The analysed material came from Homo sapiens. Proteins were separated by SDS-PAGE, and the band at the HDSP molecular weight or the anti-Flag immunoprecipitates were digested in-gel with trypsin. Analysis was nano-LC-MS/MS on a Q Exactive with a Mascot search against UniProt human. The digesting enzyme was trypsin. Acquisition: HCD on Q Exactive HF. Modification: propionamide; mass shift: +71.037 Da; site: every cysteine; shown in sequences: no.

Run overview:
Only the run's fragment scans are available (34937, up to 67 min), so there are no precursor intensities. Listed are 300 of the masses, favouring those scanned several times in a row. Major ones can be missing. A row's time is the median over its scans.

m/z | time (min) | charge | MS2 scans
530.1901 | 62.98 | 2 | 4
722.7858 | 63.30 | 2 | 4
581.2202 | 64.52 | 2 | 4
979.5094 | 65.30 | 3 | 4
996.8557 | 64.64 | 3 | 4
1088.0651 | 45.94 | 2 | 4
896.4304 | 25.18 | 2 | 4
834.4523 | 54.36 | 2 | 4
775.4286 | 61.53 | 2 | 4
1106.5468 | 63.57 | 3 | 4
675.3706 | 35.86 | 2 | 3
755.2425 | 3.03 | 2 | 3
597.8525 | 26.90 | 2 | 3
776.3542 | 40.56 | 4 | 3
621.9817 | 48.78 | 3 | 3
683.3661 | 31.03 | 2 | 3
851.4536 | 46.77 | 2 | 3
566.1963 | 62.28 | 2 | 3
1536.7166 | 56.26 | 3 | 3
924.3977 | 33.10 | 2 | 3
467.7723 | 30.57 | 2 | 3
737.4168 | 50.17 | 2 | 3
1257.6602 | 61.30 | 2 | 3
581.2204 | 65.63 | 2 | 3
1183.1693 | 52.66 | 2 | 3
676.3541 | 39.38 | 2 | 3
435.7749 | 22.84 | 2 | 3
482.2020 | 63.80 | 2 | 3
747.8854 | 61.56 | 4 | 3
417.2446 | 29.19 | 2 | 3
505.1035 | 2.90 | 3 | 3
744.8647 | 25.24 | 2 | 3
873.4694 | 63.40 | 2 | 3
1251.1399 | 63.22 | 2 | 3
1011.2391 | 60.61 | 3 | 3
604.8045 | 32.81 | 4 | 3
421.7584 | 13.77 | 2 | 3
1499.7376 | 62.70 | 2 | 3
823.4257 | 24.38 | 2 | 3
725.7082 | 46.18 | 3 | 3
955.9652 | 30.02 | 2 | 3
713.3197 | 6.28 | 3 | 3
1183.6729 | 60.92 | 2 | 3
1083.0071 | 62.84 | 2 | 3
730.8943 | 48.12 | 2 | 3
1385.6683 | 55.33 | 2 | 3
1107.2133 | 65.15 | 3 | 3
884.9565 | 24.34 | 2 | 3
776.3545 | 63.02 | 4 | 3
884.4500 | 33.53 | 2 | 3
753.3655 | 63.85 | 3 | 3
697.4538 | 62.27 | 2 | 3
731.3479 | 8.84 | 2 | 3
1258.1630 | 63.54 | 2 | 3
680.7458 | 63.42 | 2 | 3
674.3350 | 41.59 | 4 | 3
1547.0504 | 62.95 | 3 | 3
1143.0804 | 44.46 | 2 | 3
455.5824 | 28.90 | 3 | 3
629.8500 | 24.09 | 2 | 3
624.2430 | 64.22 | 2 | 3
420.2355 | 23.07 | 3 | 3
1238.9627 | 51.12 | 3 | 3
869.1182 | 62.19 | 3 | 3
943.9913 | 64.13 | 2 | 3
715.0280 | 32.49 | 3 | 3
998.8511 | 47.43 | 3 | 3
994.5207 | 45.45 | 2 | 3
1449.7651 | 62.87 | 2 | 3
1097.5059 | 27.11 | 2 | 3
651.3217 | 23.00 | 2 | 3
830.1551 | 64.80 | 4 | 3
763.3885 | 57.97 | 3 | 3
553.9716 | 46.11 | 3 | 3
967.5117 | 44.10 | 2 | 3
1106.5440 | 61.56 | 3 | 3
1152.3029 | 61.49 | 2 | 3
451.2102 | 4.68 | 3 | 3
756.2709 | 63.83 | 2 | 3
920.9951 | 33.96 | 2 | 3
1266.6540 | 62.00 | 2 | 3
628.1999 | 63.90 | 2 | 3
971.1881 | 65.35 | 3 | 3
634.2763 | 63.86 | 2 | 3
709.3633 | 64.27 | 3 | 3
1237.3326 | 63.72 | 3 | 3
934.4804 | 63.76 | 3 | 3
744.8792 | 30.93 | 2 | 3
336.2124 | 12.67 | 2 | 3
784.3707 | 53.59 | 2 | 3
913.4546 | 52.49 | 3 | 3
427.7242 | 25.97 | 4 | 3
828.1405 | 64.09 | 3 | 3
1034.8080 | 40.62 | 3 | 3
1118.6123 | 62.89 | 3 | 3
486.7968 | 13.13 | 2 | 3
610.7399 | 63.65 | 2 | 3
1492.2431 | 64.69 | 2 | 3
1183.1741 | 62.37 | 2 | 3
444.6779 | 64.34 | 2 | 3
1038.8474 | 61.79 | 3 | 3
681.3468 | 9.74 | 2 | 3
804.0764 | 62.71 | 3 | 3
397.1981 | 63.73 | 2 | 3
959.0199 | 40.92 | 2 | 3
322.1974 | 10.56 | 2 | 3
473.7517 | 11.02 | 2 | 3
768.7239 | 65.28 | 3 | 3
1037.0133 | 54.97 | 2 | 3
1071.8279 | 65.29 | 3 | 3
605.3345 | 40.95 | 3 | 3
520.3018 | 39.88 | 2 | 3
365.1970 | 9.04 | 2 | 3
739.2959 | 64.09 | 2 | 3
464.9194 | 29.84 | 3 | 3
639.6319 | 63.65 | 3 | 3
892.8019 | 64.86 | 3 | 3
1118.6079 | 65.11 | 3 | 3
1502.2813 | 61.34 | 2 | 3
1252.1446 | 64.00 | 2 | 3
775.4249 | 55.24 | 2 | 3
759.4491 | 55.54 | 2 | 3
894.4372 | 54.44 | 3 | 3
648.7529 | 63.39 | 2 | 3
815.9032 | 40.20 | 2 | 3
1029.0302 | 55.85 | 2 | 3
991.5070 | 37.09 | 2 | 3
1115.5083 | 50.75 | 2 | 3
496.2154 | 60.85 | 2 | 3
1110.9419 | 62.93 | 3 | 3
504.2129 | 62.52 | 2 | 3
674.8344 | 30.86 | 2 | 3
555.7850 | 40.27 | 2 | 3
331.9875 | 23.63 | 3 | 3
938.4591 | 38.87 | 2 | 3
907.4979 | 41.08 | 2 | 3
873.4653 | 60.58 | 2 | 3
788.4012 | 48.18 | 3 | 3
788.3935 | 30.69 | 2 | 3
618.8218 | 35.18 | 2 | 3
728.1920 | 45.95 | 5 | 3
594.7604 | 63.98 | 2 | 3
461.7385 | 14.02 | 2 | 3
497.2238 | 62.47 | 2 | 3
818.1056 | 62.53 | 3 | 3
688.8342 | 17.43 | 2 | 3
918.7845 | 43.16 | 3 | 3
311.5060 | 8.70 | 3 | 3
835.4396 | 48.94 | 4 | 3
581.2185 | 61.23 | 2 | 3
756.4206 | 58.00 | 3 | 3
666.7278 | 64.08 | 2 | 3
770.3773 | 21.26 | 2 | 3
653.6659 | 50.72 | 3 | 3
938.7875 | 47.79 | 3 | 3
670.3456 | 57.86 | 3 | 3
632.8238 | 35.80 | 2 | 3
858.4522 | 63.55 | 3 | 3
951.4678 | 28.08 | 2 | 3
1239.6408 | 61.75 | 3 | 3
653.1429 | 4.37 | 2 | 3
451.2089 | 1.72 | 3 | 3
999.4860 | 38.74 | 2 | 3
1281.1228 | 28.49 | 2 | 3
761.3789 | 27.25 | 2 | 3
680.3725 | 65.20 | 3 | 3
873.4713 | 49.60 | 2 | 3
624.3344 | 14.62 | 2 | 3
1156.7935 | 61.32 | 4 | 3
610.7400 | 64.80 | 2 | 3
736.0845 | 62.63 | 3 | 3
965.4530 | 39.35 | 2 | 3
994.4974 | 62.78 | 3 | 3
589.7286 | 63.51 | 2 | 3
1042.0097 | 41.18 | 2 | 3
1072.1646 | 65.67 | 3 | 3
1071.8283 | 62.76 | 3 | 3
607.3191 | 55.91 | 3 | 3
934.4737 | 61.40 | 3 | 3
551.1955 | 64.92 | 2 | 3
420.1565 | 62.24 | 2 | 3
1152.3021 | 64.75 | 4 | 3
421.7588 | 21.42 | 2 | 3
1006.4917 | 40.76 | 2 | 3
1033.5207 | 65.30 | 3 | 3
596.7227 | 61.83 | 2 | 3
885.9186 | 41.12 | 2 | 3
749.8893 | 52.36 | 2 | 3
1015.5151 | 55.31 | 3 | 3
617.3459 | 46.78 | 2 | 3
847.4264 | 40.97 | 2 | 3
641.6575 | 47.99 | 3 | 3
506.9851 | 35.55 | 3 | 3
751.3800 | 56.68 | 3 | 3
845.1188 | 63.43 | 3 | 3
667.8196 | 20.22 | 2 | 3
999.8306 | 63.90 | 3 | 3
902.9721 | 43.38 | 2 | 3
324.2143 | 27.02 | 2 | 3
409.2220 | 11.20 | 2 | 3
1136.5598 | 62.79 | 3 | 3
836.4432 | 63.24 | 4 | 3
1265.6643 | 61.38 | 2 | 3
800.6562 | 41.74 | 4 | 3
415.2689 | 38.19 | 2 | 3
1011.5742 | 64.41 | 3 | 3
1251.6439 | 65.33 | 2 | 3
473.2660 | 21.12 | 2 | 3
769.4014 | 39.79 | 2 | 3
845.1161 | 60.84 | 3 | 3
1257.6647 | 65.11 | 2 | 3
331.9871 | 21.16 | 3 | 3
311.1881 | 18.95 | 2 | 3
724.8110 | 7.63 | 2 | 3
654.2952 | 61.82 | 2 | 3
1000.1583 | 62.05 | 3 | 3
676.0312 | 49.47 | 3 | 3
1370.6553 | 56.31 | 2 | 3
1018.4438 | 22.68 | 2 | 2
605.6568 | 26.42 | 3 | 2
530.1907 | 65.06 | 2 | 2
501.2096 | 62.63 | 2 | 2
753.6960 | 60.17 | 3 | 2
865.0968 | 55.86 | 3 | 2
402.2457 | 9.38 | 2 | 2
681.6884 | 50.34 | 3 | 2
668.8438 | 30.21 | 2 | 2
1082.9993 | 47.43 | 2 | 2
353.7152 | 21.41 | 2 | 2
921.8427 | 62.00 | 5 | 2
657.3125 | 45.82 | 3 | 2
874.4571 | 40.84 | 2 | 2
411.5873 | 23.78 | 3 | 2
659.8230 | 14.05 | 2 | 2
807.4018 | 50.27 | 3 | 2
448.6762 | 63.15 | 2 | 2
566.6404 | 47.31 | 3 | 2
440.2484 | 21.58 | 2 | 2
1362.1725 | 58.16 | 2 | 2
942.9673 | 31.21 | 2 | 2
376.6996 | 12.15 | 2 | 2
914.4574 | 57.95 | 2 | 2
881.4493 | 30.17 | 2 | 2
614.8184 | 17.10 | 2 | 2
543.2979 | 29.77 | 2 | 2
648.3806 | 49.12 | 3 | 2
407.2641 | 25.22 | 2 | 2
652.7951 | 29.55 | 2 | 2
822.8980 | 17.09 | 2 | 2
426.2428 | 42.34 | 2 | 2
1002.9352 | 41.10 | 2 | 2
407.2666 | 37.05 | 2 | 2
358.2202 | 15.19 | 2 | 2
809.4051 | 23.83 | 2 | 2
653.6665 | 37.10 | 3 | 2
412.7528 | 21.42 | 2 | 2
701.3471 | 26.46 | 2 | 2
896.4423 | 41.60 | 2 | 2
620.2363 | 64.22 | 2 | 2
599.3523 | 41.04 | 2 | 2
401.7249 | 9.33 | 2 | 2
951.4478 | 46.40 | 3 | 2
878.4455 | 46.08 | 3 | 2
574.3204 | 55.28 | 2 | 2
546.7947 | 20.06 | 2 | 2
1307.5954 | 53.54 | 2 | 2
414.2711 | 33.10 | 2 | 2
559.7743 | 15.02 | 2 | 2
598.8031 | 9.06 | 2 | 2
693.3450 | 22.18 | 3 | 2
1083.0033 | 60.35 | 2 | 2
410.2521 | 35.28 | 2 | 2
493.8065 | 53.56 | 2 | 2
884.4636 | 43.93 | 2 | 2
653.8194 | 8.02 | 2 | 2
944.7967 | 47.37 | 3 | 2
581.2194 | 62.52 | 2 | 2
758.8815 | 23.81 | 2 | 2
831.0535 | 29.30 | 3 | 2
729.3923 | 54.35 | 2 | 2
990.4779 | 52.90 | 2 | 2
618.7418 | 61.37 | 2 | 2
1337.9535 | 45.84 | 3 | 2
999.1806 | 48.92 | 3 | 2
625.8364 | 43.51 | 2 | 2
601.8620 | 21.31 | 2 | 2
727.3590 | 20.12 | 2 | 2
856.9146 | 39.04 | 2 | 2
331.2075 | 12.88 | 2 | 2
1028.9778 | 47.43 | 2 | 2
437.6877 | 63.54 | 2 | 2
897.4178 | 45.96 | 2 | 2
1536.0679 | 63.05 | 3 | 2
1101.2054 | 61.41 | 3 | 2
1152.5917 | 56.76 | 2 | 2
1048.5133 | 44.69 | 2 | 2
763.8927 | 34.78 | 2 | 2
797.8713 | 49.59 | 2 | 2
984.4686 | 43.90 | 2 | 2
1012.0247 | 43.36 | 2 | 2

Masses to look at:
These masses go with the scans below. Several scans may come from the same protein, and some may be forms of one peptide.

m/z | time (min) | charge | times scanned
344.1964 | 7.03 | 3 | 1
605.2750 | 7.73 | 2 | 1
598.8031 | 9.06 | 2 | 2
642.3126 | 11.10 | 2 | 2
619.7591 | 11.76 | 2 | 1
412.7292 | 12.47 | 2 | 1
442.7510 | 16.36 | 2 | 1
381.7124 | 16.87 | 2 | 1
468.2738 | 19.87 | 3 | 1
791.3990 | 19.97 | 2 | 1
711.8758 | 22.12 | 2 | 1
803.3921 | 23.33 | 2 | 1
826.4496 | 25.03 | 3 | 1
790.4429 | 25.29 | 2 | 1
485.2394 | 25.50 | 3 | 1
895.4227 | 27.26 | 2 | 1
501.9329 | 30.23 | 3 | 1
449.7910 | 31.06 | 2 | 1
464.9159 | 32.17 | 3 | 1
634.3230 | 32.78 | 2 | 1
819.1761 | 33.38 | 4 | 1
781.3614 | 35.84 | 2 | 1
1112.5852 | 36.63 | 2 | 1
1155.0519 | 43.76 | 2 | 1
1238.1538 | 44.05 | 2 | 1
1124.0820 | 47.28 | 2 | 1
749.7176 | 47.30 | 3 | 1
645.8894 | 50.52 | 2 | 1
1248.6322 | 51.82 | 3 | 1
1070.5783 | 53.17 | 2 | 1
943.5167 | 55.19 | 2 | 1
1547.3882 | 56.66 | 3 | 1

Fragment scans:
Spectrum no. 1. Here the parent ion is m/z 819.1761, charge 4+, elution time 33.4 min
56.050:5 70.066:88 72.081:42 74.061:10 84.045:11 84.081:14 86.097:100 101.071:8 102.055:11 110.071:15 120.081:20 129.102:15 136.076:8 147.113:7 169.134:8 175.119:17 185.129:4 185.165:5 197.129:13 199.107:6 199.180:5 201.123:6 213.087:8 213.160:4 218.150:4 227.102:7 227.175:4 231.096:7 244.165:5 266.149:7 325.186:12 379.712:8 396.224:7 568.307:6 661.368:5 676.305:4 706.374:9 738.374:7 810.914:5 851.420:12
Explained peaks:
| m/z | ion |
|---|---|
| 70.066 | imm P |
| 72.081 | imm V |
| 74.061 | a1+ |
| 84.045 | imm E-H2O |
| 86.097 | imm L/I |
| 101.071 | imm Q |
| 102.055 | imm E |
| 136.076 | imm Y |
| 169.134 | internal PV-CO |
| 175.119 | y1+ |
| 185.165 | internal VI-CO |
| 197.129 | internal PV |
| 199.107 | internal TP |
| 201.123 | internal VT |
| 213.087 | internal TE-H2O |
| 213.160 | internal VI |
| 227.102 | internal PE |
| 231.096 | internal TE |
| 266.149 | internal APP |
| 325.186 | internal PVQ |
| 396.224 | internal APVQ |
| 568.307 | b6+ |
| 706.374 | y14-CH4SO++ |
| 738.374 | y14++ |
| 851.420 | y16++ |
Candidate: TAPVQAPPAPVIVTETPEPAM(ox)TSGVYRPPGAR
Probability: 60%
Source protein: Protein CDV3 homolog (CDV3, Q9UKY7), if the peptide is right

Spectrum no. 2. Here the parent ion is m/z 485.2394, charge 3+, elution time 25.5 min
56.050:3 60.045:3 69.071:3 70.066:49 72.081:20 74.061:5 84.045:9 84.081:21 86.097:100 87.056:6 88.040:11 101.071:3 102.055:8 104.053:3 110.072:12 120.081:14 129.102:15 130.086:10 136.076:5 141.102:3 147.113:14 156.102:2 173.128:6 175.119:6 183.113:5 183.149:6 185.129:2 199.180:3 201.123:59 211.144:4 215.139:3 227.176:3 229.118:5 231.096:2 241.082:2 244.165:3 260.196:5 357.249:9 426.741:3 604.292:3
Explained peaks:
| m/z | ion |
|---|---|
| 70.066 | imm P |
| 74.061 | y1++ |
| 84.045 | imm E-H2O |
| 84.081 | imm K-NH3 |
| 86.097 | imm L/I |
| 88.040 | a1+ |
| 102.055 | imm E |
| 110.072 | imm H |
| 129.102 | y1-H2O+ |
| 130.086 | y1-NH3+ |
| 147.113 | y1+ |
| 183.149 | internal IP-CO |
| 201.123 | a2+ |
| 211.144 | internal IP |
| 229.118 | b2+ |
| 260.196 | y2+ |
| 357.249 | y3+ |
| 426.741 | y7++ |
| 604.292 | y10-H2O++ |
Candidate: DLEEDHACIPIK
Probability: 90%
Source protein: Elongation factor 2 (EEF2, P13639)

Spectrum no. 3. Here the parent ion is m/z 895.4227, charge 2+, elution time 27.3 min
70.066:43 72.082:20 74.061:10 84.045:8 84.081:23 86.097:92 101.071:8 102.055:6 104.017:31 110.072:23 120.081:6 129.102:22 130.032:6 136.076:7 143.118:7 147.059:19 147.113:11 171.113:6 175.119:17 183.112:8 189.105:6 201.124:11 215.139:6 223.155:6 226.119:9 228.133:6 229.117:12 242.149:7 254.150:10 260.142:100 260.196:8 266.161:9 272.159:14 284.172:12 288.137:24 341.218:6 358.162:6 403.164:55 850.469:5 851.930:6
Explained peaks:
| m/z | ion |
|---|---|
| 70.066 | imm P |
| 72.082 | imm V |
| 74.061 | imm T |
| 84.045 | imm E-H2O |
| 84.081 | imm K-NH3 |
| 86.097 | imm L/I |
| 102.055 | imm E |
| 110.072 | imm H |
| 129.102 | y1-H2O+ |
| 136.076 | imm Y |
| 147.059 | a1+ |
| 147.113 | y1+ |
| 201.124 | internal ID-CO |
| 229.117 | internal ID |
| 260.142 | a2+ |
| 266.161 | y2-H2O+ |
| 284.172 | y2+ |
| 288.137 | b2+ |
| 358.162 | internal DLE |
| 403.164 | b3+ |
Candidate: CIDLEPDNATTYVHK
Probability: 90%
Source protein: Mitochondrial import receptor subunit TOM70 (TOMM70, O94826)

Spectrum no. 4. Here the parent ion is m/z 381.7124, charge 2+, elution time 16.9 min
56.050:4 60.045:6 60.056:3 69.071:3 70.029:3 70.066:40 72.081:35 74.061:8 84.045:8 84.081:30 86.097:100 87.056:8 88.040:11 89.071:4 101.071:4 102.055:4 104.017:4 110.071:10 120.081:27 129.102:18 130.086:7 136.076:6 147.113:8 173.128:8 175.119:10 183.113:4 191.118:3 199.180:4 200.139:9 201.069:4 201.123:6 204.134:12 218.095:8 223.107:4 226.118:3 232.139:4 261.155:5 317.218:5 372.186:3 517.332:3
Explained peaks:
| m/z | ion |
|---|---|
| 60.045 | imm S |
| 84.081 | imm K-NH3 |
| 86.097 | imm L/I |
| 129.102 | y1-H2O+ |
| 130.086 | y1-NH3+ |
| 147.113 | y1+ |
| 204.134 | y2+ |
| 218.095 | a2+ |
| 317.218 | y3+ |
| 517.332 | y5+ |
Candidate: ACSLLGK
Probability: 95%
Source protein: Aspartate--tRNA ligase, mitochondrial (DARS2, Q6PI48)

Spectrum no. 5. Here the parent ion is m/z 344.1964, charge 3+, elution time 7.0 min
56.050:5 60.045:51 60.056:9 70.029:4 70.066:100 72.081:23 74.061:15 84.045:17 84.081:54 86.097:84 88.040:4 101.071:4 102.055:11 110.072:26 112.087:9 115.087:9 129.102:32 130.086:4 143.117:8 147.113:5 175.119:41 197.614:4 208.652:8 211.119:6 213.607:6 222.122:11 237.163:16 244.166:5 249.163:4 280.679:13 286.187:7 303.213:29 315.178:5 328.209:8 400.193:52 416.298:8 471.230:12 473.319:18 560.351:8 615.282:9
Explained peaks:
| m/z | ion |
|---|---|
| 60.045 | imm S |
| 84.081 | imm K-NH3 |
| 86.097 | imm L/I |
| 88.040 | imm D |
| 112.087 | imm R-NH3 |
| 175.119 | y1+ |
| 208.652 | y3++ |
| 211.119 | b2-NH3+ |
| 237.163 | y4++ |
| 280.679 | y5++ |
| 286.187 | y2-NH3+ |
| 303.213 | y2+ |
| 400.193 | b4+ |
| 416.298 | y3+ |
| 471.230 | b5+ |
| 473.319 | y4+ |
| 560.351 | y5+ |
| 615.282 | b7+ |
Candidate: GR(me)GDASGLKR
Probability: 85%
Source protein: Mitochondrial import receptor subunit TOM70 (TOMM70, O94826)

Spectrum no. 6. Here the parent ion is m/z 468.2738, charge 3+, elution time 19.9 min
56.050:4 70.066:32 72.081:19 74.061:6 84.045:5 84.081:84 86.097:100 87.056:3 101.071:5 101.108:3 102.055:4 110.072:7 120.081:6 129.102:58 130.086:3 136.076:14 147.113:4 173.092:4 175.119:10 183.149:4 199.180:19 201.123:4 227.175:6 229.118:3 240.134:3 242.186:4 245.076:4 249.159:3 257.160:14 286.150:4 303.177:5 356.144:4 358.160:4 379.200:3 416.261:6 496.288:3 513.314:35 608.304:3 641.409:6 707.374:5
Explained peaks:
| m/z | ion |
|---|---|
| 70.066 | imm P |
| 84.045 | imm E-H2O |
| 84.081 | imm K-NH3 |
| 86.097 | imm L/I |
| 101.071 | imm Q |
| 101.108 | a1+ |
| 102.055 | imm E |
| 136.076 | imm Y |
| 175.119 | y1+ |
| 201.123 | internal DL-CO |
| 229.118 | internal DL |
| 240.134 | b2-H2O+ |
| 242.186 | internal LK |
| 245.076 | internal ED |
| 257.160 | y4++ |
| 286.150 | y2-NH3+ |
| 303.177 | y2+ |
| 356.144 | b3-NH3+ |
| 358.160 | internal EDL |
| 416.261 | y3+ |
| 496.288 | y4-NH3+ |
| 513.314 | y4+ |
| 641.409 | y5+ |
Candidate: KEDLYLKPIQR
Probability: 99%
Source protein: Elongation factor 2 (EEF2, P13639)

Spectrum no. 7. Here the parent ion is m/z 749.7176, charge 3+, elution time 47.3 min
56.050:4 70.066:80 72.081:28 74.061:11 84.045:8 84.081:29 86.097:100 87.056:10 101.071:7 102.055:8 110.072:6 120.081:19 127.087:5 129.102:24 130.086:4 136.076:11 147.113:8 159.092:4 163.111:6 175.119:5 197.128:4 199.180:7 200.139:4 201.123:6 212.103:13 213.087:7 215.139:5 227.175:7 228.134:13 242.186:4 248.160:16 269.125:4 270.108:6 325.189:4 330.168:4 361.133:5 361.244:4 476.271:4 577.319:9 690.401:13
Explained peaks:
| m/z | ion |
|---|---|
| 70.066 | imm P |
| 74.061 | y1++ |
| 84.081 | imm K-NH3 |
| 86.097 | imm L/I |
| 87.056 | imm N |
| 120.081 | imm F |
| 129.102 | y1-H2O+ |
| 130.086 | y1-NH3+ |
| 147.113 | y1+ |
| 159.092 | imm W |
| 197.128 | internal LT-H2O |
| 199.180 | internal IL-CO |
| 200.139 | internal NI-CO |
| 212.103 | internal PN |
| 213.087 | internal PD |
| 215.139 | internal LT |
| 227.175 | internal IL |
| 228.134 | internal NI |
| 242.186 | b2+ |
| 248.160 | y2+ |
| 269.125 | internal GPN |
| 270.108 | internal GPD |
| 325.189 | internal PNI |
| 330.168 | internal LTD |
| 361.133 | internal WC |
| 361.244 | y3+ |
| 476.271 | y4+ |
| 577.319 | y5+ |
| 690.401 | y6+ |
Candidate: KIWCFGPDGTGPNILTDITK
Probability: 90%
Source protein: Elongation factor 2 (EEF2, P13639)

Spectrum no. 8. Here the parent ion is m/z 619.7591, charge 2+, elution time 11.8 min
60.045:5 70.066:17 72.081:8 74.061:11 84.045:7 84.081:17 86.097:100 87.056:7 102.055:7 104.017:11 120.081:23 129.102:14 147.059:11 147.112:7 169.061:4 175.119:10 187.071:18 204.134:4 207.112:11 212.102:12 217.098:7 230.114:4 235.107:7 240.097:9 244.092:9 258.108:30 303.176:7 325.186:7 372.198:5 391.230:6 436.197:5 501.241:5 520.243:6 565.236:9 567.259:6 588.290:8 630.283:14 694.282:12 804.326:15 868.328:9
Explained peaks:
| m/z | ion |
|---|---|
| 84.045 | imm E-H2O |
| 86.097 | imm L/I |
| 87.056 | imm N |
| 102.055 | a1+ |
| 169.061 | b2-H2O+ |
| 175.119 | y1+ |
| 187.071 | b2+ |
| 230.114 | a3+ |
| 240.097 | b3-H2O+ |
| 244.092 | internal EN |
| 258.108 | b3+ |
| 372.198 | y3-CH4SO+ |
| 436.197 | y3+ |
| 501.241 | y4-CH4SO+ |
| 565.236 | y4+ |
| 630.283 | y5-CH4SO+ |
| 694.282 | y5+ |
| 804.326 | y6-CH4SO+ |
| 868.328 | y6+ |
Candidate: EGALCEENM(ox)R
Probability: 99%
Source protein: Elongation factor 2 (EEF2, P13639)

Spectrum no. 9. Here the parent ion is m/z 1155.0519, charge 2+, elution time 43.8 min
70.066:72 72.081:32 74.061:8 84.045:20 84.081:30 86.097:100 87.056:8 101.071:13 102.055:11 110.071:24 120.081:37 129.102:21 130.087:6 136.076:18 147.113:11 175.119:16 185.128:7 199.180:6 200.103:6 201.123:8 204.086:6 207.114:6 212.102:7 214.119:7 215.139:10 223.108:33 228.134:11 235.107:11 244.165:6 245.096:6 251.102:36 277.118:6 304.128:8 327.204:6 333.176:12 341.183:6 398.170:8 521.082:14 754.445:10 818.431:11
Explained peaks:
| m/z | ion |
|---|---|
| 70.066 | imm P |
| 74.061 | imm T |
| 84.045 | imm E-H2O |
| 84.081 | imm K-NH3 |
| 86.097 | imm L/I |
| 101.071 | imm Q |
| 102.055 | imm E |
| 120.081 | imm F |
| 129.102 | y1-H2O+ |
| 130.087 | y1-NH3+ |
| 136.076 | imm Y |
| 147.113 | y1+ |
| 201.123 | internal IS |
| 207.114 | internal FS-CO |
| 223.108 | a2+ |
| 235.107 | internal FS |
| 245.096 | internal PM(ox) |
| 251.102 | b2+ |
| 333.176 | y3+ |
| 398.170 | b3+ |
| 754.445 | y7-CH4SO+ |
Candidate: SYFSSFTDDIISQPM(ox)LKGEK
Probability: 90%
Source protein: Mitochondrial import receptor subunit TOM70 (TOMM70, O94826)

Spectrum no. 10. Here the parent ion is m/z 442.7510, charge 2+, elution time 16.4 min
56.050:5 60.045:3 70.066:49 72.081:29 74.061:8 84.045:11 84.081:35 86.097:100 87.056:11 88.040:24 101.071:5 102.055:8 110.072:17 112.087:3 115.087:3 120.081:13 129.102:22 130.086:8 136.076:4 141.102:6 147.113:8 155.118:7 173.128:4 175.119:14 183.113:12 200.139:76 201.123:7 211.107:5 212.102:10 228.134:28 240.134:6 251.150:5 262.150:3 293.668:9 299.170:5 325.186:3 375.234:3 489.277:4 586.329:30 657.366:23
Explained peaks:
| m/z | ion |
|---|---|
| 60.045 | imm S |
| 70.066 | imm P |
| 86.097 | imm L/I |
| 87.056 | a1+ |
| 112.087 | imm R-NH3 |
| 173.128 | internal IS-CO |
| 175.119 | y1+ |
| 183.113 | internal IS-H2O |
| 200.139 | a2+ |
| 201.123 | internal IS |
| 211.107 | b2-NH3+ |
| 212.102 | internal PN |
| 228.134 | b2+ |
| 262.150 | y2+ |
| 293.668 | y5++ |
| 299.170 | b3+ |
| 325.186 | internal PNI |
| 375.234 | y3+ |
| 489.277 | y4+ |
| 586.329 | y5+ |
| 657.366 | y6+ |
Candidate: NIAPNISR
Probability: 99%
Source protein: Serrate RNA effector molecule homolog (SRRT, Q9BXP5)

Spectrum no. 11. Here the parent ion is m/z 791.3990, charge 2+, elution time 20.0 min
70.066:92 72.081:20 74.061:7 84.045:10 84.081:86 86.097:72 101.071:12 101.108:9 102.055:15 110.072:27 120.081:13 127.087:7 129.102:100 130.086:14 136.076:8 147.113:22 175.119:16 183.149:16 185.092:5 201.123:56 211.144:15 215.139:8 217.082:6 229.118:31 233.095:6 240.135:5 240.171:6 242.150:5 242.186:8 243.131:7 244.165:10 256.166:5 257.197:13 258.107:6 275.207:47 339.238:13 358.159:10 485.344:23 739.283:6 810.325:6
Compared with scan 2, this peptide measures about 128.09 Da heavier. The peaks in common include that scan's b2+ and y1+. Moved by the same mass: that scan's y3+ to 485.344 (y4+ here).
Explained peaks:
| m/z | ion |
|---|---|
| 70.066 | imm P |
| 84.045 | imm E-H2O |
| 84.081 | imm K-NH3 |
| 86.097 | imm L/I |
| 101.108 | imm K |
| 102.055 | imm E |
| 110.072 | imm H |
| 129.102 | y1-H2O+ |
| 130.086 | y1-NH3+ |
| 147.113 | y1+ |
| 183.149 | internal IP-CO |
| 201.123 | a2+ |
| 211.144 | internal IP |
| 215.139 | internal LE-CO |
| 229.118 | b2+ |
| 242.186 | internal IK |
| 243.131 | internal LE |
| 257.197 | y2-H2O+ |
| 275.207 | y2+ |
| 339.238 | internal PIK |
| 358.159 | b3+ |
| 485.344 | y4+ |
| 739.283 | b6+ |
| 810.325 | b7+ |
Candidate: DLEEDHACIPIKK
Probability: 99%
Source protein: Elongation factor 2 (EEF2, P13639)

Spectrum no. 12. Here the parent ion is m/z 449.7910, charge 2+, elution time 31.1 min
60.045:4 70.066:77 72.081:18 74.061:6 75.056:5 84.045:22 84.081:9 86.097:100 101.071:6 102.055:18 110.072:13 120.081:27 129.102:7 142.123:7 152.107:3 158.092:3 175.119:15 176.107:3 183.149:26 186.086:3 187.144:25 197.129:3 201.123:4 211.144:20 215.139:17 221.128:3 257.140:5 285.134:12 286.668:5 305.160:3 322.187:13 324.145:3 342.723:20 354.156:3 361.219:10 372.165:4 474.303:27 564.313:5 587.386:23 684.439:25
Explained peaks:
| m/z | ion |
|---|---|
| 60.045 | imm S |
| 70.066 | imm P |
| 72.081 | imm V |
| 74.061 | imm T |
| 86.097 | imm L/I |
| 158.092 | y1-NH3+ |
| 175.119 | y1+ |
| 183.149 | internal PL-CO |
| 187.144 | a2+ |
| 197.129 | b2-H2O+ |
| 201.123 | internal LS |
| 211.144 | internal PL |
| 215.139 | b2+ |
| 342.723 | y6++ |
| 361.219 | y3+ |
| 474.303 | y4+ |
| 587.386 | y5+ |
| 684.439 | y6+ |
Candidate: LTPLLSVR
Probability: 85%
Source protein: Serrate RNA effector molecule homolog (SRRT, Q9BXP5)

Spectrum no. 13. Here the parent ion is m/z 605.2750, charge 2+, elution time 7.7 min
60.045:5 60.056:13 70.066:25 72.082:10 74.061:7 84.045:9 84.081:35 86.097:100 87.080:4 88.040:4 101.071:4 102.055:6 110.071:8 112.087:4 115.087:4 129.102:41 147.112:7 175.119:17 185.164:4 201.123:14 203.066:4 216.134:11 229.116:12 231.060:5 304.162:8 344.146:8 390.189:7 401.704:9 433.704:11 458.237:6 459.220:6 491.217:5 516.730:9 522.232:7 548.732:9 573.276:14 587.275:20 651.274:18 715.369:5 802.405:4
Explained peaks:
| m/z | ion |
|---|---|
| 60.045 | imm S |
| 84.045 | imm E-H2O |
| 84.081 | imm K-NH3 |
| 86.097 | imm L/I |
| 88.040 | imm D |
| 102.055 | imm E |
| 112.087 | imm R-NH3 |
| 175.119 | y1+ |
| 201.123 | a2+ |
| 203.066 | internal DS |
| 216.134 | internal SK |
| 229.116 | b2+ |
| 231.060 | internal DD |
| 304.162 | y2+ |
| 344.146 | b3+ |
| 390.189 | y6++ |
| 401.704 | y7-CH4SO++ |
| 433.704 | y7++ |
| 458.237 | y4-CH4SO+ |
| 459.220 | y8-CH4SO++ |
| 491.217 | y8++ |
| 516.730 | y9-CH4SO++ |
| 522.232 | y4+ |
| 548.732 | y9++ |
| 573.276 | prec-CH4SO++ |
| 587.275 | y5-CH4SO+ |
| 651.274 | y5+ |
| 715.369 | y6-CH4SO+ |
| 802.405 | y7-CH4SO+ |
Candidate: IDDSKEAM(ox)ER
Probability: 99%
Source protein: Transformer-2 protein homolog alpha (TRA2A, Q13595)

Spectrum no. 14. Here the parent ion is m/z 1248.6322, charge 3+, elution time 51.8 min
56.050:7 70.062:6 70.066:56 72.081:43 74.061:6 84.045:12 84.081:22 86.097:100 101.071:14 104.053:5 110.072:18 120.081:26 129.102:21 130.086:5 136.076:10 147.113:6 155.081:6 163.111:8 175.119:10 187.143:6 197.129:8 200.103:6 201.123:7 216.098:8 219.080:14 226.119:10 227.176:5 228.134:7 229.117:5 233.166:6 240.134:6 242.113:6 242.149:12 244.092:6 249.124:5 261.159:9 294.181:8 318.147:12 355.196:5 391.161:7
Explained peaks: none
Candidate: none found

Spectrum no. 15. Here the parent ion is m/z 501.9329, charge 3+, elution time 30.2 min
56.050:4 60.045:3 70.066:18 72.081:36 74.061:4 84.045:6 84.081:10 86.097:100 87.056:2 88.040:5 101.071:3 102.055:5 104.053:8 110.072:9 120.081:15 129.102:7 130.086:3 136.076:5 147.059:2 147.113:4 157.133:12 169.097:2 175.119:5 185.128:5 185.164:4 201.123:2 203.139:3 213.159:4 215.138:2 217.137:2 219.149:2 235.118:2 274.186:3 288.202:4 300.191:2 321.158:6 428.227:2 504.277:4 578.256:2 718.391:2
Explained peaks:
| m/z | ion |
|---|---|
| 72.081 | imm V |
| 74.061 | y1++ |
| 84.045 | imm Q-NH3 |
| 84.081 | imm K-NH3 |
| 86.097 | imm L/I |
| 101.071 | imm Q |
| 104.053 | imm M |
| 110.072 | imm H |
| 129.102 | y1-H2O+ |
| 130.086 | y1-NH3+ |
| 136.076 | imm Y |
| 147.113 | y1+ |
| 157.133 | a2+ |
| 185.128 | b2+ |
| 185.164 | internal VL-CO |
| 213.159 | internal VL |
| 321.158 | y2+ |
| 428.227 | y7++ |
| 718.391 | y6+ |
Candidate: ALMGLYHGQVLCK
Probability: 90%
Source protein: Trifunctional enzyme subunit alpha, mitochondrial (HADHA, P40939)

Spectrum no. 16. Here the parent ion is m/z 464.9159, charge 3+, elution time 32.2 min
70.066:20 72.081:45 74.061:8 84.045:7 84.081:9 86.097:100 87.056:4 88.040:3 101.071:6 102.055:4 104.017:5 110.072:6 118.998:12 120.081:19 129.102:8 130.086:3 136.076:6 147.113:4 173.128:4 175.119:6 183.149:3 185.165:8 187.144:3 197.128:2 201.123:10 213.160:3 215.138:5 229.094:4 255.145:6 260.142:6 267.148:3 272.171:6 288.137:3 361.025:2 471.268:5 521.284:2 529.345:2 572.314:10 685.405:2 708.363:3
Explained peaks:
| m/z | ion |
|---|---|
| 70.066 | imm P |
| 72.081 | imm V |
| 74.061 | imm T |
| 84.045 | imm Q-NH3 |
| 86.097 | imm L/I |
| 101.071 | imm Q |
| 136.076 | imm Y |
| 175.119 | y1+ |
| 185.165 | internal VL-CO |
| 187.144 | internal LT-CO |
| 197.128 | internal LT-H2O |
| 213.160 | internal VL |
| 215.138 | internal LT |
| 255.145 | y2-NH3+ |
| 260.142 | a2+ |
| 272.171 | y2+ |
| 288.137 | b2+ |
| 471.268 | y4+ |
| 572.314 | y5+ |
| 685.405 | y6+ |
Candidate: CLYASVLTAQPR
Probability: 98%
Source protein: Elongation factor 2 (EEF2, P13639)

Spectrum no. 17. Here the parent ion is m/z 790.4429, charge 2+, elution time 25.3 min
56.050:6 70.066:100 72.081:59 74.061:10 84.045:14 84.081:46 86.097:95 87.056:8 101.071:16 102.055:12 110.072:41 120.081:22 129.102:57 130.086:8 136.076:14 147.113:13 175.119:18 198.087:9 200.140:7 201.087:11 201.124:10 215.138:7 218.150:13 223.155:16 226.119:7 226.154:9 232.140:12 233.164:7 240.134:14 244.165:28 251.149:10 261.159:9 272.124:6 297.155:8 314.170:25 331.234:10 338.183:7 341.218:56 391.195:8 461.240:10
Explained peaks:
| m/z | ion |
|---|---|
| 70.066 | imm P |
| 72.081 | imm V |
| 84.081 | imm K-NH3 |
| 86.097 | imm L/I |
| 129.102 | y1-H2O+ |
| 130.086 | y1-NH3+ |
| 147.113 | y1+ |
| 201.124 | internal SL |
| 226.154 | b2+ |
| 240.134 | internal PAA |
| 244.165 | y2+ |
| 341.218 | y3+ |
Candidate: KPM(ox)SLASGLVPAAPPK
Probability: 90%
Source protein: Microtubule-associated protein 4 (MAP4, P27816)

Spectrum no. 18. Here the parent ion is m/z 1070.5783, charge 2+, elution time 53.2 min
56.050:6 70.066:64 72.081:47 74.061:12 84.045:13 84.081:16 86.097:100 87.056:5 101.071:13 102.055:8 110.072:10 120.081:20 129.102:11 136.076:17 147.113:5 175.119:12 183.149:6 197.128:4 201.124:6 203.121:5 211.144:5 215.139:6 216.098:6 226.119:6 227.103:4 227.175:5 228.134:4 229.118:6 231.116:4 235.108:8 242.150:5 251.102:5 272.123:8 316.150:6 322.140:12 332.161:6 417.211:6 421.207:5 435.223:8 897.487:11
Explained peaks:
| m/z | ion |
|---|---|
| 70.066 | imm P |
| 72.081 | imm V |
| 74.061 | a1+ |
| 84.045 | imm E-H2O |
| 84.081 | imm K-NH3 |
| 86.097 | imm L/I |
| 101.071 | imm Q |
| 102.055 | imm E |
| 110.072 | imm H |
| 120.081 | imm F |
| 175.119 | y1+ |
| 183.149 | internal LP-CO |
| 201.124 | b2+ |
| 211.144 | internal LP |
| 216.098 | internal SQ |
| 242.150 | internal QL |
Candidate: TVGEIKQFVSQLPHMQAAR
Probability: 45%
Not ruled out: KNIWASLLGKNWEEHSVK picked at isotope +1 (10%)
Another sequence also explains some of the peaks.
Source protein: Vacuolar protein sorting-associated protein 33A (VPS33A, Q96AX1), if the peptide is right

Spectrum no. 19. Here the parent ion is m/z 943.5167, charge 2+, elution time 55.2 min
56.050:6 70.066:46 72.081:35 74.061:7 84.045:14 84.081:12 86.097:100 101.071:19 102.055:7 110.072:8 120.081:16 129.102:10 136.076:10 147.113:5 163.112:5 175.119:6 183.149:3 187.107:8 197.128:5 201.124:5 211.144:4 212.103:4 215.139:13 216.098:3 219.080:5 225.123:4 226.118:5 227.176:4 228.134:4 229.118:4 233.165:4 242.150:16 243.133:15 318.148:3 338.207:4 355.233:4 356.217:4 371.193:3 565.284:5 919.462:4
Explained peaks:
| m/z | ion |
|---|---|
| 70.066 | imm P |
| 84.045 | imm E-H2O |
| 84.081 | imm K-NH3 |
| 86.097 | imm L/I |
| 101.071 | imm Q |
| 102.055 | a1+ |
| 129.102 | y1-H2O+ |
| 147.113 | y1+ |
| 201.124 | internal SI |
| 215.139 | a2+ |
| 225.123 | b2-H2O+ |
| 227.176 | internal LL |
| 242.150 | internal LQ |
| 243.133 | b2+ |
| 338.207 | b3-H2O+ |
| 355.233 | internal LLQ |
| 356.217 | b3+ |
| 371.193 | internal LADA |
| 565.284 | y4+ |
| 919.462 | y8+ |
Candidate: ELLQLADALGPSICMLK
Probability: 90%
Source protein: Uridine 5'-monophosphate synthase (UMPS, P11172)

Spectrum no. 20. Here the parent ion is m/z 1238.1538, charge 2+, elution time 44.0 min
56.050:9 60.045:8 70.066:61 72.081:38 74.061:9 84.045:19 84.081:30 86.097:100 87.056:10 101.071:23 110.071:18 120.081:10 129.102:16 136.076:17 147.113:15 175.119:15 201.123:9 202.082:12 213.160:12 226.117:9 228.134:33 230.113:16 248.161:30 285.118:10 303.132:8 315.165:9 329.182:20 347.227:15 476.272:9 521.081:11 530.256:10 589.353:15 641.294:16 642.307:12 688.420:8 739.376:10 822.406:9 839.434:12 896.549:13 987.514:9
Explained peaks:
| m/z | ion |
|---|---|
| 60.045 | imm S |
| 70.066 | imm P |
| 72.081 | imm V |
| 74.061 | imm T |
| 84.045 | imm E-H2O |
| 84.081 | imm K-NH3 |
| 86.097 | imm L/I |
| 87.056 | imm N |
| 101.071 | imm Q |
| 129.102 | y1-H2O+ |
| 147.113 | y1+ |
| 201.123 | internal LS |
| 202.082 | internal NS |
| 213.160 | internal VL |
| 228.134 | b2+ |
| 230.113 | internal TQ |
| 248.161 | y2+ |
| 315.165 | b3+ |
| 329.182 | internal TQV |
| 347.227 | y3+ |
| 476.272 | y4+ |
| 530.256 | b5+ |
| 589.353 | y5+ |
| 641.294 | b6-NH3+ |
| 688.420 | y6+ |
| 739.376 | b7-H2O+ |
Candidate: LNSNTQVVLLSATM(ox)PSDVLEVTK
Probability: 90%
Source protein: Eukaryotic initiation factor 4A-I (EIF4A1, P60842)

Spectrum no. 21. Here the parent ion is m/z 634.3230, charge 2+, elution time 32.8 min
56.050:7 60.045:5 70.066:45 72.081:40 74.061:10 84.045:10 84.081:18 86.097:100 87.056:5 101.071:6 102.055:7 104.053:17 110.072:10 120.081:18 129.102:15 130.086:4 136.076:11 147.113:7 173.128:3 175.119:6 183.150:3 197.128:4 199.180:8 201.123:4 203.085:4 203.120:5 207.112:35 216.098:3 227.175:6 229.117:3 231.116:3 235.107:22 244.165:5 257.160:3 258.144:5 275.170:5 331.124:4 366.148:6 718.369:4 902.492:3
Explained peaks:
| m/z | ion |
|---|---|
| 60.045 | a1+ |
| 84.045 | imm Q-NH3 |
| 84.081 | imm K-NH3 |
| 86.097 | imm L/I |
| 101.071 | imm Q |
| 104.053 | imm M |
| 120.081 | imm F |
| 129.102 | y1-H2O+ |
| 130.086 | y1-NH3+ |
| 147.113 | y1+ |
| 173.128 | internal LS-CO |
| 201.123 | internal LS |
| 203.085 | internal MA |
| 207.112 | a2+ |
| 216.098 | internal SQ |
| 229.117 | internal DI |
| 235.107 | b2+ |
| 257.160 | y2-H2O+ |
| 258.144 | y2-NH3+ |
| 275.170 | y2+ |
| 331.124 | internal SQD |
| 366.148 | b3+ |
| 718.369 | y6+ |
| 902.492 | y8+ |
Candidate: SFMALSQDIQK
Probability: 99%
Source protein: Caprin-1 (CAPRIN1, Q14444)

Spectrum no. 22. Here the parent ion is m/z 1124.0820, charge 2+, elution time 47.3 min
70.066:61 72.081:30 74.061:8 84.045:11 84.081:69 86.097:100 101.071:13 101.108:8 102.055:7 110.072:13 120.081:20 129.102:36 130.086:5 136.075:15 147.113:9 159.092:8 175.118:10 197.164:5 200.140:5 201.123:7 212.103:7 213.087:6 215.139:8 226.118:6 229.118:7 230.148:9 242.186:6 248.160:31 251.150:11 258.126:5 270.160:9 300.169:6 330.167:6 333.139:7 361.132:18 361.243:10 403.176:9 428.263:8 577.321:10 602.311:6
The same neutral mass as scan 7, at another charge and at about the same time. Shared peaks include scan 7's b2+, y1+, y2+, y3+ and y5+.
Explained peaks:
| m/z | ion |
|---|---|
| 70.066 | imm P |
| 74.061 | imm T |
| 84.081 | imm K-NH3 |
| 86.097 | imm L/I |
| 101.108 | a1+ |
| 120.081 | imm F |
| 129.102 | y1-H2O+ |
| 130.086 | y1-NH3+ |
| 147.113 | y1+ |
| 159.092 | imm W |
| 201.123 | internal DI-CO |
| 212.103 | internal PN |
| 213.087 | internal PD |
| 215.139 | internal LT |
| 229.118 | internal DI |
| 230.148 | y2-H2O+ |
| 242.186 | b2+ |
| 248.160 | y2+ |
| 300.169 | internal IW |
| 330.167 | internal LTD |
| 333.139 | internal WC-CO |
| 361.132 | internal WC |
| 361.243 | y3+ |
| 428.263 | b3+ |
| 577.321 | y5+ |
| 602.311 | b4+ |
Candidate: KIWCFGPDGTGPNILTDITK
Probability: 90%
Source protein: Elongation factor 2 (EEF2, P13639)

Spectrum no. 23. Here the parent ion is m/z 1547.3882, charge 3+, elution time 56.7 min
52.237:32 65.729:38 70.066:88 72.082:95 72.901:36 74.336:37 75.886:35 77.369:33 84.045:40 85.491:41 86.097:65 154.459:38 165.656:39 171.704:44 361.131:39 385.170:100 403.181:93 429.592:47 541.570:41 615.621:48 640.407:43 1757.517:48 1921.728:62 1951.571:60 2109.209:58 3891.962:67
Explained peaks:
| m/z | ion |
|---|---|
| 70.066 | imm P |
| 72.082 | imm V |
| 84.045 | imm E-H2O |
| 86.097 | imm L/I |
| 385.170 | y6++ |
Candidate: LFNPNTNLYFGDFYCM(ox)YTAYHYVILVIAPVGSPGDEFCK
Probability: 45%
Not ruled out: LEENAWNRSHSEGLM(ox)CRMSNKPHPRPHQGSGLGPGTYFFK (15%)
Another sequence also explains some of the peaks.
Source protein: Phytanoyl-CoA hydroxylase-interacting protein-like (PHYHIPL, Q96FC7), if the peptide is right

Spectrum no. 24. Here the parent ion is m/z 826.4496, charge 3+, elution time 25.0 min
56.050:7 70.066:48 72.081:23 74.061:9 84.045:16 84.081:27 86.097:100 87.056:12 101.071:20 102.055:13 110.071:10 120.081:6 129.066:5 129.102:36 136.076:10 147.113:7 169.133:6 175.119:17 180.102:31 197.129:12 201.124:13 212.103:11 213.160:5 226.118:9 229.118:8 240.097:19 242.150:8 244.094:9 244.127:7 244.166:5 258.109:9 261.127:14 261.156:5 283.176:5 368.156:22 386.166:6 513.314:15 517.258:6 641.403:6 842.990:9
Relative to scan 6, this peptide measures about 1074.53 Da heavier. Shared peaks include that scan's y1+, y4+ and y5+.
Explained peaks:
| m/z | ion |
|---|---|
| 70.066 | imm P |
| 74.061 | imm T |
| 84.045 | imm E-H2O |
| 84.081 | imm K-NH3 |
| 86.097 | imm L/I |
| 87.056 | imm N |
| 101.071 | imm Q |
| 102.055 | imm E |
| 136.076 | imm Y |
| 175.119 | y1+ |
| 197.129 | b2-CH4SO+ |
| 261.127 | b2+ |
| 283.176 | internal PGK |
| 513.314 | y4+ |
| 641.403 | y5+ |
| 842.990 | y14++ |
Candidate: IM(ox)GPNYTPGKKEDLYLKPIQR
Probability: 90%
Source protein: Elongation factor 2 (EEF2, P13639)

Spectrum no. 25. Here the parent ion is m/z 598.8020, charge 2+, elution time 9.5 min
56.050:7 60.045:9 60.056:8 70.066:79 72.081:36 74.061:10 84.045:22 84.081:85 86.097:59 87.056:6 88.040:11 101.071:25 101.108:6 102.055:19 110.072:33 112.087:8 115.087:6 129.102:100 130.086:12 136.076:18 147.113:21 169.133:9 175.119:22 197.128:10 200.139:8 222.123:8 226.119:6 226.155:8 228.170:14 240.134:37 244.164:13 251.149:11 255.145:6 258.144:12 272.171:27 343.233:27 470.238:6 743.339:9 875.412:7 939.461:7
Explained peaks:
| m/z | ion |
|---|---|
| 70.066 | imm P |
| 72.081 | imm V |
| 74.061 | imm T |
| 84.045 | imm E-H2O |
| 84.081 | imm K-NH3 |
| 101.108 | imm K |
| 102.055 | a1+ |
| 129.102 | y1-H2O+ |
| 130.086 | y1-NH3+ |
| 136.076 | imm Y |
| 147.113 | y1+ |
| 240.134 | b2-H2O+ |
| 258.144 | b2+ |
| 470.238 | y8++ |
| 743.339 | y6+ |
| 939.461 | y8+ |
Candidate: EKPVCGTTYK
Probability: 90%
Source protein: Caprin-1 (CAPRIN1, Q14444)

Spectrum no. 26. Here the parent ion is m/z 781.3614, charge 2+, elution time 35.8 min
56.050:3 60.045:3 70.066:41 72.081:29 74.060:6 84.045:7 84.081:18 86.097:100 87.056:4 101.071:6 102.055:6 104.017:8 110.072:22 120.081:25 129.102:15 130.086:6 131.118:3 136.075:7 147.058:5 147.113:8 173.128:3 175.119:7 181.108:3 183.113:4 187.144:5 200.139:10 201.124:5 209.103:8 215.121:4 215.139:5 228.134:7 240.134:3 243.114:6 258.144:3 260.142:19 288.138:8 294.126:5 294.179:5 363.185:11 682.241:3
Explained peaks:
| m/z | ion |
|---|---|
| 60.045 | imm S |
| 74.060 | imm T |
| 84.045 | imm E-H2O |
| 84.081 | imm K-NH3 |
| 86.097 | imm L/I |
| 87.056 | imm N |
| 102.055 | imm E |
| 120.081 | imm F |
| 129.102 | y1-H2O+ |
| 130.086 | y1-NH3+ |
| 147.113 | y1+ |
| 173.128 | internal IS-CO |
| 183.113 | internal IS-H2O |
| 187.144 | internal TI-CO |
| 201.124 | internal IS |
| 215.139 | internal TI |
| 258.144 | y2-H2O+ |
| 260.142 | a2+ |
| 288.138 | b2+ |
| 363.185 | y3+ |
Candidate: LCFDNSFSTISEK
Probability: 90%
Source protein: Transmembrane emp24 domain-containing protein 1 (TMED1, Q13445)

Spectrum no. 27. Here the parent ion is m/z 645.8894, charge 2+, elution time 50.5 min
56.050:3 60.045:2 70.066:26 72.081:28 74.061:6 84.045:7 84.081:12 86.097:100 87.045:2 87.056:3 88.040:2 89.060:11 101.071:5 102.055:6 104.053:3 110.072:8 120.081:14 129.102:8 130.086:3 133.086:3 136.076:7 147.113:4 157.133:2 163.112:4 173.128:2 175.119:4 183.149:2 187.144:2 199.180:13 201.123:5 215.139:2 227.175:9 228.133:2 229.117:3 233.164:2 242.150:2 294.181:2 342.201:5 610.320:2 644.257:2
Explained peaks:
| m/z | ion |
|---|---|
| 74.061 | imm T |
| 84.045 | imm Q-NH3 |
| 84.081 | imm K-NH3 |
| 86.097 | imm L/I |
| 88.040 | imm D |
| 101.071 | imm Q |
| 129.102 | y1-H2O+ |
| 130.086 | y1-NH3+ |
| 136.076 | imm Y |
| 147.113 | y1+ |
| 199.180 | a2+ |
| 201.123 | y2-NH3+ |
| 227.175 | b2+ |
| 229.117 | internal LD |
| 342.201 | internal LLD |
| 610.320 | y5+ |
Candidate: LLLDLLYQTAK
Probability: 90%
Source protein: Rho GTPase-activating protein 19 (ARHGAP19, Q14CB8)

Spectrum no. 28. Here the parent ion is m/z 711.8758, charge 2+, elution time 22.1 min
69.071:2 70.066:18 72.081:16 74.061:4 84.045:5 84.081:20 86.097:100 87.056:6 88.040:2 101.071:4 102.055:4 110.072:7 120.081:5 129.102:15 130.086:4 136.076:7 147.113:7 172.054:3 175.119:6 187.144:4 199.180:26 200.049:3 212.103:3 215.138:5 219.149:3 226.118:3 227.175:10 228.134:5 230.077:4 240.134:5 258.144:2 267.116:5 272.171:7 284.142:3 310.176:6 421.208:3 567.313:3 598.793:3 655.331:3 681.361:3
Explained peaks:
| m/z | ion |
|---|---|
| 74.061 | imm T |
| 84.045 | imm E-H2O |
| 84.081 | imm K-NH3 |
| 86.097 | imm L/I |
| 87.056 | imm N |
| 88.040 | imm D |
| 102.055 | imm E |
| 129.102 | y1-H2O+ |
| 130.086 | y1-NH3+ |
| 136.076 | imm Y |
| 147.113 | y1+ |
| 199.180 | a2+ |
| 227.175 | b2+ |
| 228.134 | internal LN |
| 230.077 | internal ND |
| 240.134 | internal KE-H2O |
| 258.144 | internal KE |
| 310.176 | y2+ |
| 421.208 | y3-H2O+ |
| 567.313 | y4+ |
| 598.793 | y10++ |
| 655.331 | y11++ |
Candidate: ILNDDTALKEYK
Probability: 90%
Source protein: UV excision repair protein RAD23 homolog B (RAD23B, P54727)

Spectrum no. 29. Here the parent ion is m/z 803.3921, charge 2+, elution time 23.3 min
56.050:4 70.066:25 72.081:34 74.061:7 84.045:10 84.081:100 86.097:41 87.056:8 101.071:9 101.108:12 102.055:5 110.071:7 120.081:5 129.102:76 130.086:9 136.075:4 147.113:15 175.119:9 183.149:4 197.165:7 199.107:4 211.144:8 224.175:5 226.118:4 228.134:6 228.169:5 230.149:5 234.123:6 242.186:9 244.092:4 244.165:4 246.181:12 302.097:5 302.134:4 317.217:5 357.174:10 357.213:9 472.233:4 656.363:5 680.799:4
Explained peaks:
| m/z | ion |
|---|---|
| 72.081 | imm V |
| 74.061 | imm T |
| 84.045 | imm E-H2O |
| 84.081 | imm K-NH3 |
| 86.097 | imm L/I |
| 87.056 | imm N |
| 101.108 | a1+ |
| 102.055 | imm E |
| 129.102 | y1-H2O+ |
| 130.086 | y1-NH3+ |
| 147.113 | y1+ |
| 224.175 | b2-H2O+ |
| 228.169 | y2-H2O+ |
| 242.186 | b2+ |
| 246.181 | y2+ |
| 302.097 | internal DDA |
| 317.217 | y3+ |
| 357.213 | b3+ |
| 656.363 | b6+ |
| 680.799 | b12++ |
Candidate: KLDDAIEDCTNAVK
Probability: 99%
Source protein: DnaJ homolog subfamily C member 7 (DNAJC7, Q99615)

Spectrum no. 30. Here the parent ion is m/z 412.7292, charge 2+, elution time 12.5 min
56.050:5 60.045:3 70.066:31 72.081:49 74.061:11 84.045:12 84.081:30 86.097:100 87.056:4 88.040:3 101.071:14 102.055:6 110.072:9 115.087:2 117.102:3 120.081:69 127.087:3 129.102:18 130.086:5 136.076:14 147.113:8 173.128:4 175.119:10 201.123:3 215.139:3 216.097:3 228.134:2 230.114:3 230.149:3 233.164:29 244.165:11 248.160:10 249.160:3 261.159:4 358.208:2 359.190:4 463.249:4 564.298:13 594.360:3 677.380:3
Explained peaks:
| m/z | ion |
|---|---|
| 60.045 | imm S |
| 74.061 | imm T |
| 84.045 | imm Q-NH3 |
| 84.081 | imm K-NH3 |
| 86.097 | imm L/I |
| 101.071 | imm Q |
| 120.081 | imm F |
| 129.102 | y1-H2O+ |
| 130.086 | y1-NH3+ |
| 147.113 | y1+ |
| 215.139 | internal LT |
| 216.097 | internal SQ |
| 230.114 | internal QT |
| 230.149 | y2-H2O+ |
| 233.164 | a2+ |
| 248.160 | y2+ |
| 261.159 | b2+ |
| 358.208 | y3-H2O+ |
| 359.190 | y3-NH3+ |
| 463.249 | y4+ |
| 564.298 | y5+ |
| 677.380 | y6+ |
Candidate: FLTSQTK
Probability: 99%
Source protein: Leucine-rich repeat-containing protein 47 (LRRC47, Q8N1G4)

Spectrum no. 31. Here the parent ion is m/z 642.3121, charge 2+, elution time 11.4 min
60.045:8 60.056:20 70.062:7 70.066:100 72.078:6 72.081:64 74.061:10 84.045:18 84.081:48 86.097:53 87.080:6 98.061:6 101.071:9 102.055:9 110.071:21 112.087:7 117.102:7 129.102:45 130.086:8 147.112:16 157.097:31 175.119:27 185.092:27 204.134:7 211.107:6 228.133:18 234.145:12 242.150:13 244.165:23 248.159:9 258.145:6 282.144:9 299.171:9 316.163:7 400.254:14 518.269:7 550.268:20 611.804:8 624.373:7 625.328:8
Explained peaks: none
Candidate: no reliable match

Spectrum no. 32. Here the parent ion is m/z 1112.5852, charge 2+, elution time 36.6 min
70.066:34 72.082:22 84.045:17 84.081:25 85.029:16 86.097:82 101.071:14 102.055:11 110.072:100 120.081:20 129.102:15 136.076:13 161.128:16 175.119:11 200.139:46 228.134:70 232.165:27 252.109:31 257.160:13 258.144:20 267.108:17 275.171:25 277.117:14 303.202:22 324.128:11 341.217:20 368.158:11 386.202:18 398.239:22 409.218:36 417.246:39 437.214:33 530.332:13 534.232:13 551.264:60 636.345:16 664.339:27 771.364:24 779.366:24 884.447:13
Explained peaks: none
Candidate: unknown

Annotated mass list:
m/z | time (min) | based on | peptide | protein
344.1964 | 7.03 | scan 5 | GR(me)GDASGLKR | TOMM70
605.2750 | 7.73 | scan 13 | IDDSKEAM(ox)ER | TRA2A
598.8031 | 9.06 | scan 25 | EKPVCGTTYK | CAPRIN1
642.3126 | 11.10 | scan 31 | unassigned | -
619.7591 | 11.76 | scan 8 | EGALCEENM(ox)R | EEF2
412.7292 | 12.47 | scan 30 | FLTSQTK | LRRC47
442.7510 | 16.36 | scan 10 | NIAPNISR | SRRT
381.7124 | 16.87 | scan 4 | ACSLLGK | DARS2
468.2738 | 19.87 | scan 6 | KEDLYLKPIQR | EEF2
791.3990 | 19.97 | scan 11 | DLEEDHACIPIKK | EEF2
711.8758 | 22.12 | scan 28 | ILNDDTALKEYK | RAD23B
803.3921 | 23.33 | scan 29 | KLDDAIEDCTNAVK | DNAJC7
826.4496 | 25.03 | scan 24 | IM(ox)GPNYTPGKKEDLYLKPIQR | EEF2
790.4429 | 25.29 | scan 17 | KPM(ox)SLASGLVPAAPPK | MAP4
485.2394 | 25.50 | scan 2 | DLEEDHACIPIK | EEF2
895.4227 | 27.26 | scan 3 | CIDLEPDNATTYVHK | TOMM70
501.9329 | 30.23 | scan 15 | ALMGLYHGQVLCK | HADHA
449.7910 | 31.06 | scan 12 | LTPLLSVR | SRRT
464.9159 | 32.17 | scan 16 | CLYASVLTAQPR | EEF2
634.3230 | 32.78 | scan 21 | SFMALSQDIQK | CAPRIN1
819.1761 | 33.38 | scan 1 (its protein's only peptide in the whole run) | TAPVQAPPAPVIVTETPEPAM(ox)TSGVYRPPGAR (uncertain) | CDV3, if the peptide is right (rests on one peptide)
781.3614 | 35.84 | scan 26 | LCFDNSFSTISEK | TMED1
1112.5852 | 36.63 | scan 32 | unassigned | -
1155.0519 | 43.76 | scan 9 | SYFSSFTDDIISQPM(ox)LKGEK | TOMM70
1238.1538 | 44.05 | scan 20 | LNSNTQVVLLSATM(ox)PSDVLEVTK | EIF4A1
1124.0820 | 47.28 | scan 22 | KIWCFGPDGTGPNILTDITK | EEF2
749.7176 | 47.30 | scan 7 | KIWCFGPDGTGPNILTDITK | EEF2
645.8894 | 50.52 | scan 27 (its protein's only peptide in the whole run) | LLLDLLYQTAK | ARHGAP19 (rests on one peptide)
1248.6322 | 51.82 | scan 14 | unassigned | -
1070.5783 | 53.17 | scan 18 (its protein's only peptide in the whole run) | TVGEIKQFVSQLPHMQAAR (only a guess) | VPS33A, if the peptide is right (rests on one peptide)
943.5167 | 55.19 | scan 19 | ELLQLADALGPSICMLK | UMPS
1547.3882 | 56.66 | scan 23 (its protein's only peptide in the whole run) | LFNPNTNLYFGDFYCM(ox)YTAYHYVILVIAPVGSPGDEFCK (only a guess) | PHYHIPL, if the peptide is right (rests on one peptide)

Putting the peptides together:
- Scans 2, 6, 7, 8, 11, 16, 22 and 24: 7 peptides of Elongation factor 2 (EEF2, P13639). These scans cover residues 429-449, 560-572, 648-667, 689-698 and 728-739 of its 858 residues.
- Scans 3, 5 and 9: 3 peptides of Mitochondrial import receptor subunit TOM70 (TOMM70, O94826). These scans cover residues 70-79, 259-278 and 502-516 of its 608 residues.
- Scans 10 and 12: 2 peptides of Serrate RNA effector molecule homolog (SRRT, Q9BXP5). These scans cover residues 427-434 and 670-677 of its 876 residues.
- Scans 21 and 25: 2 peptides of Caprin-1 (CAPRIN1, Q14444). These scans cover residues 115-125 and 222-231 of its 709 residues.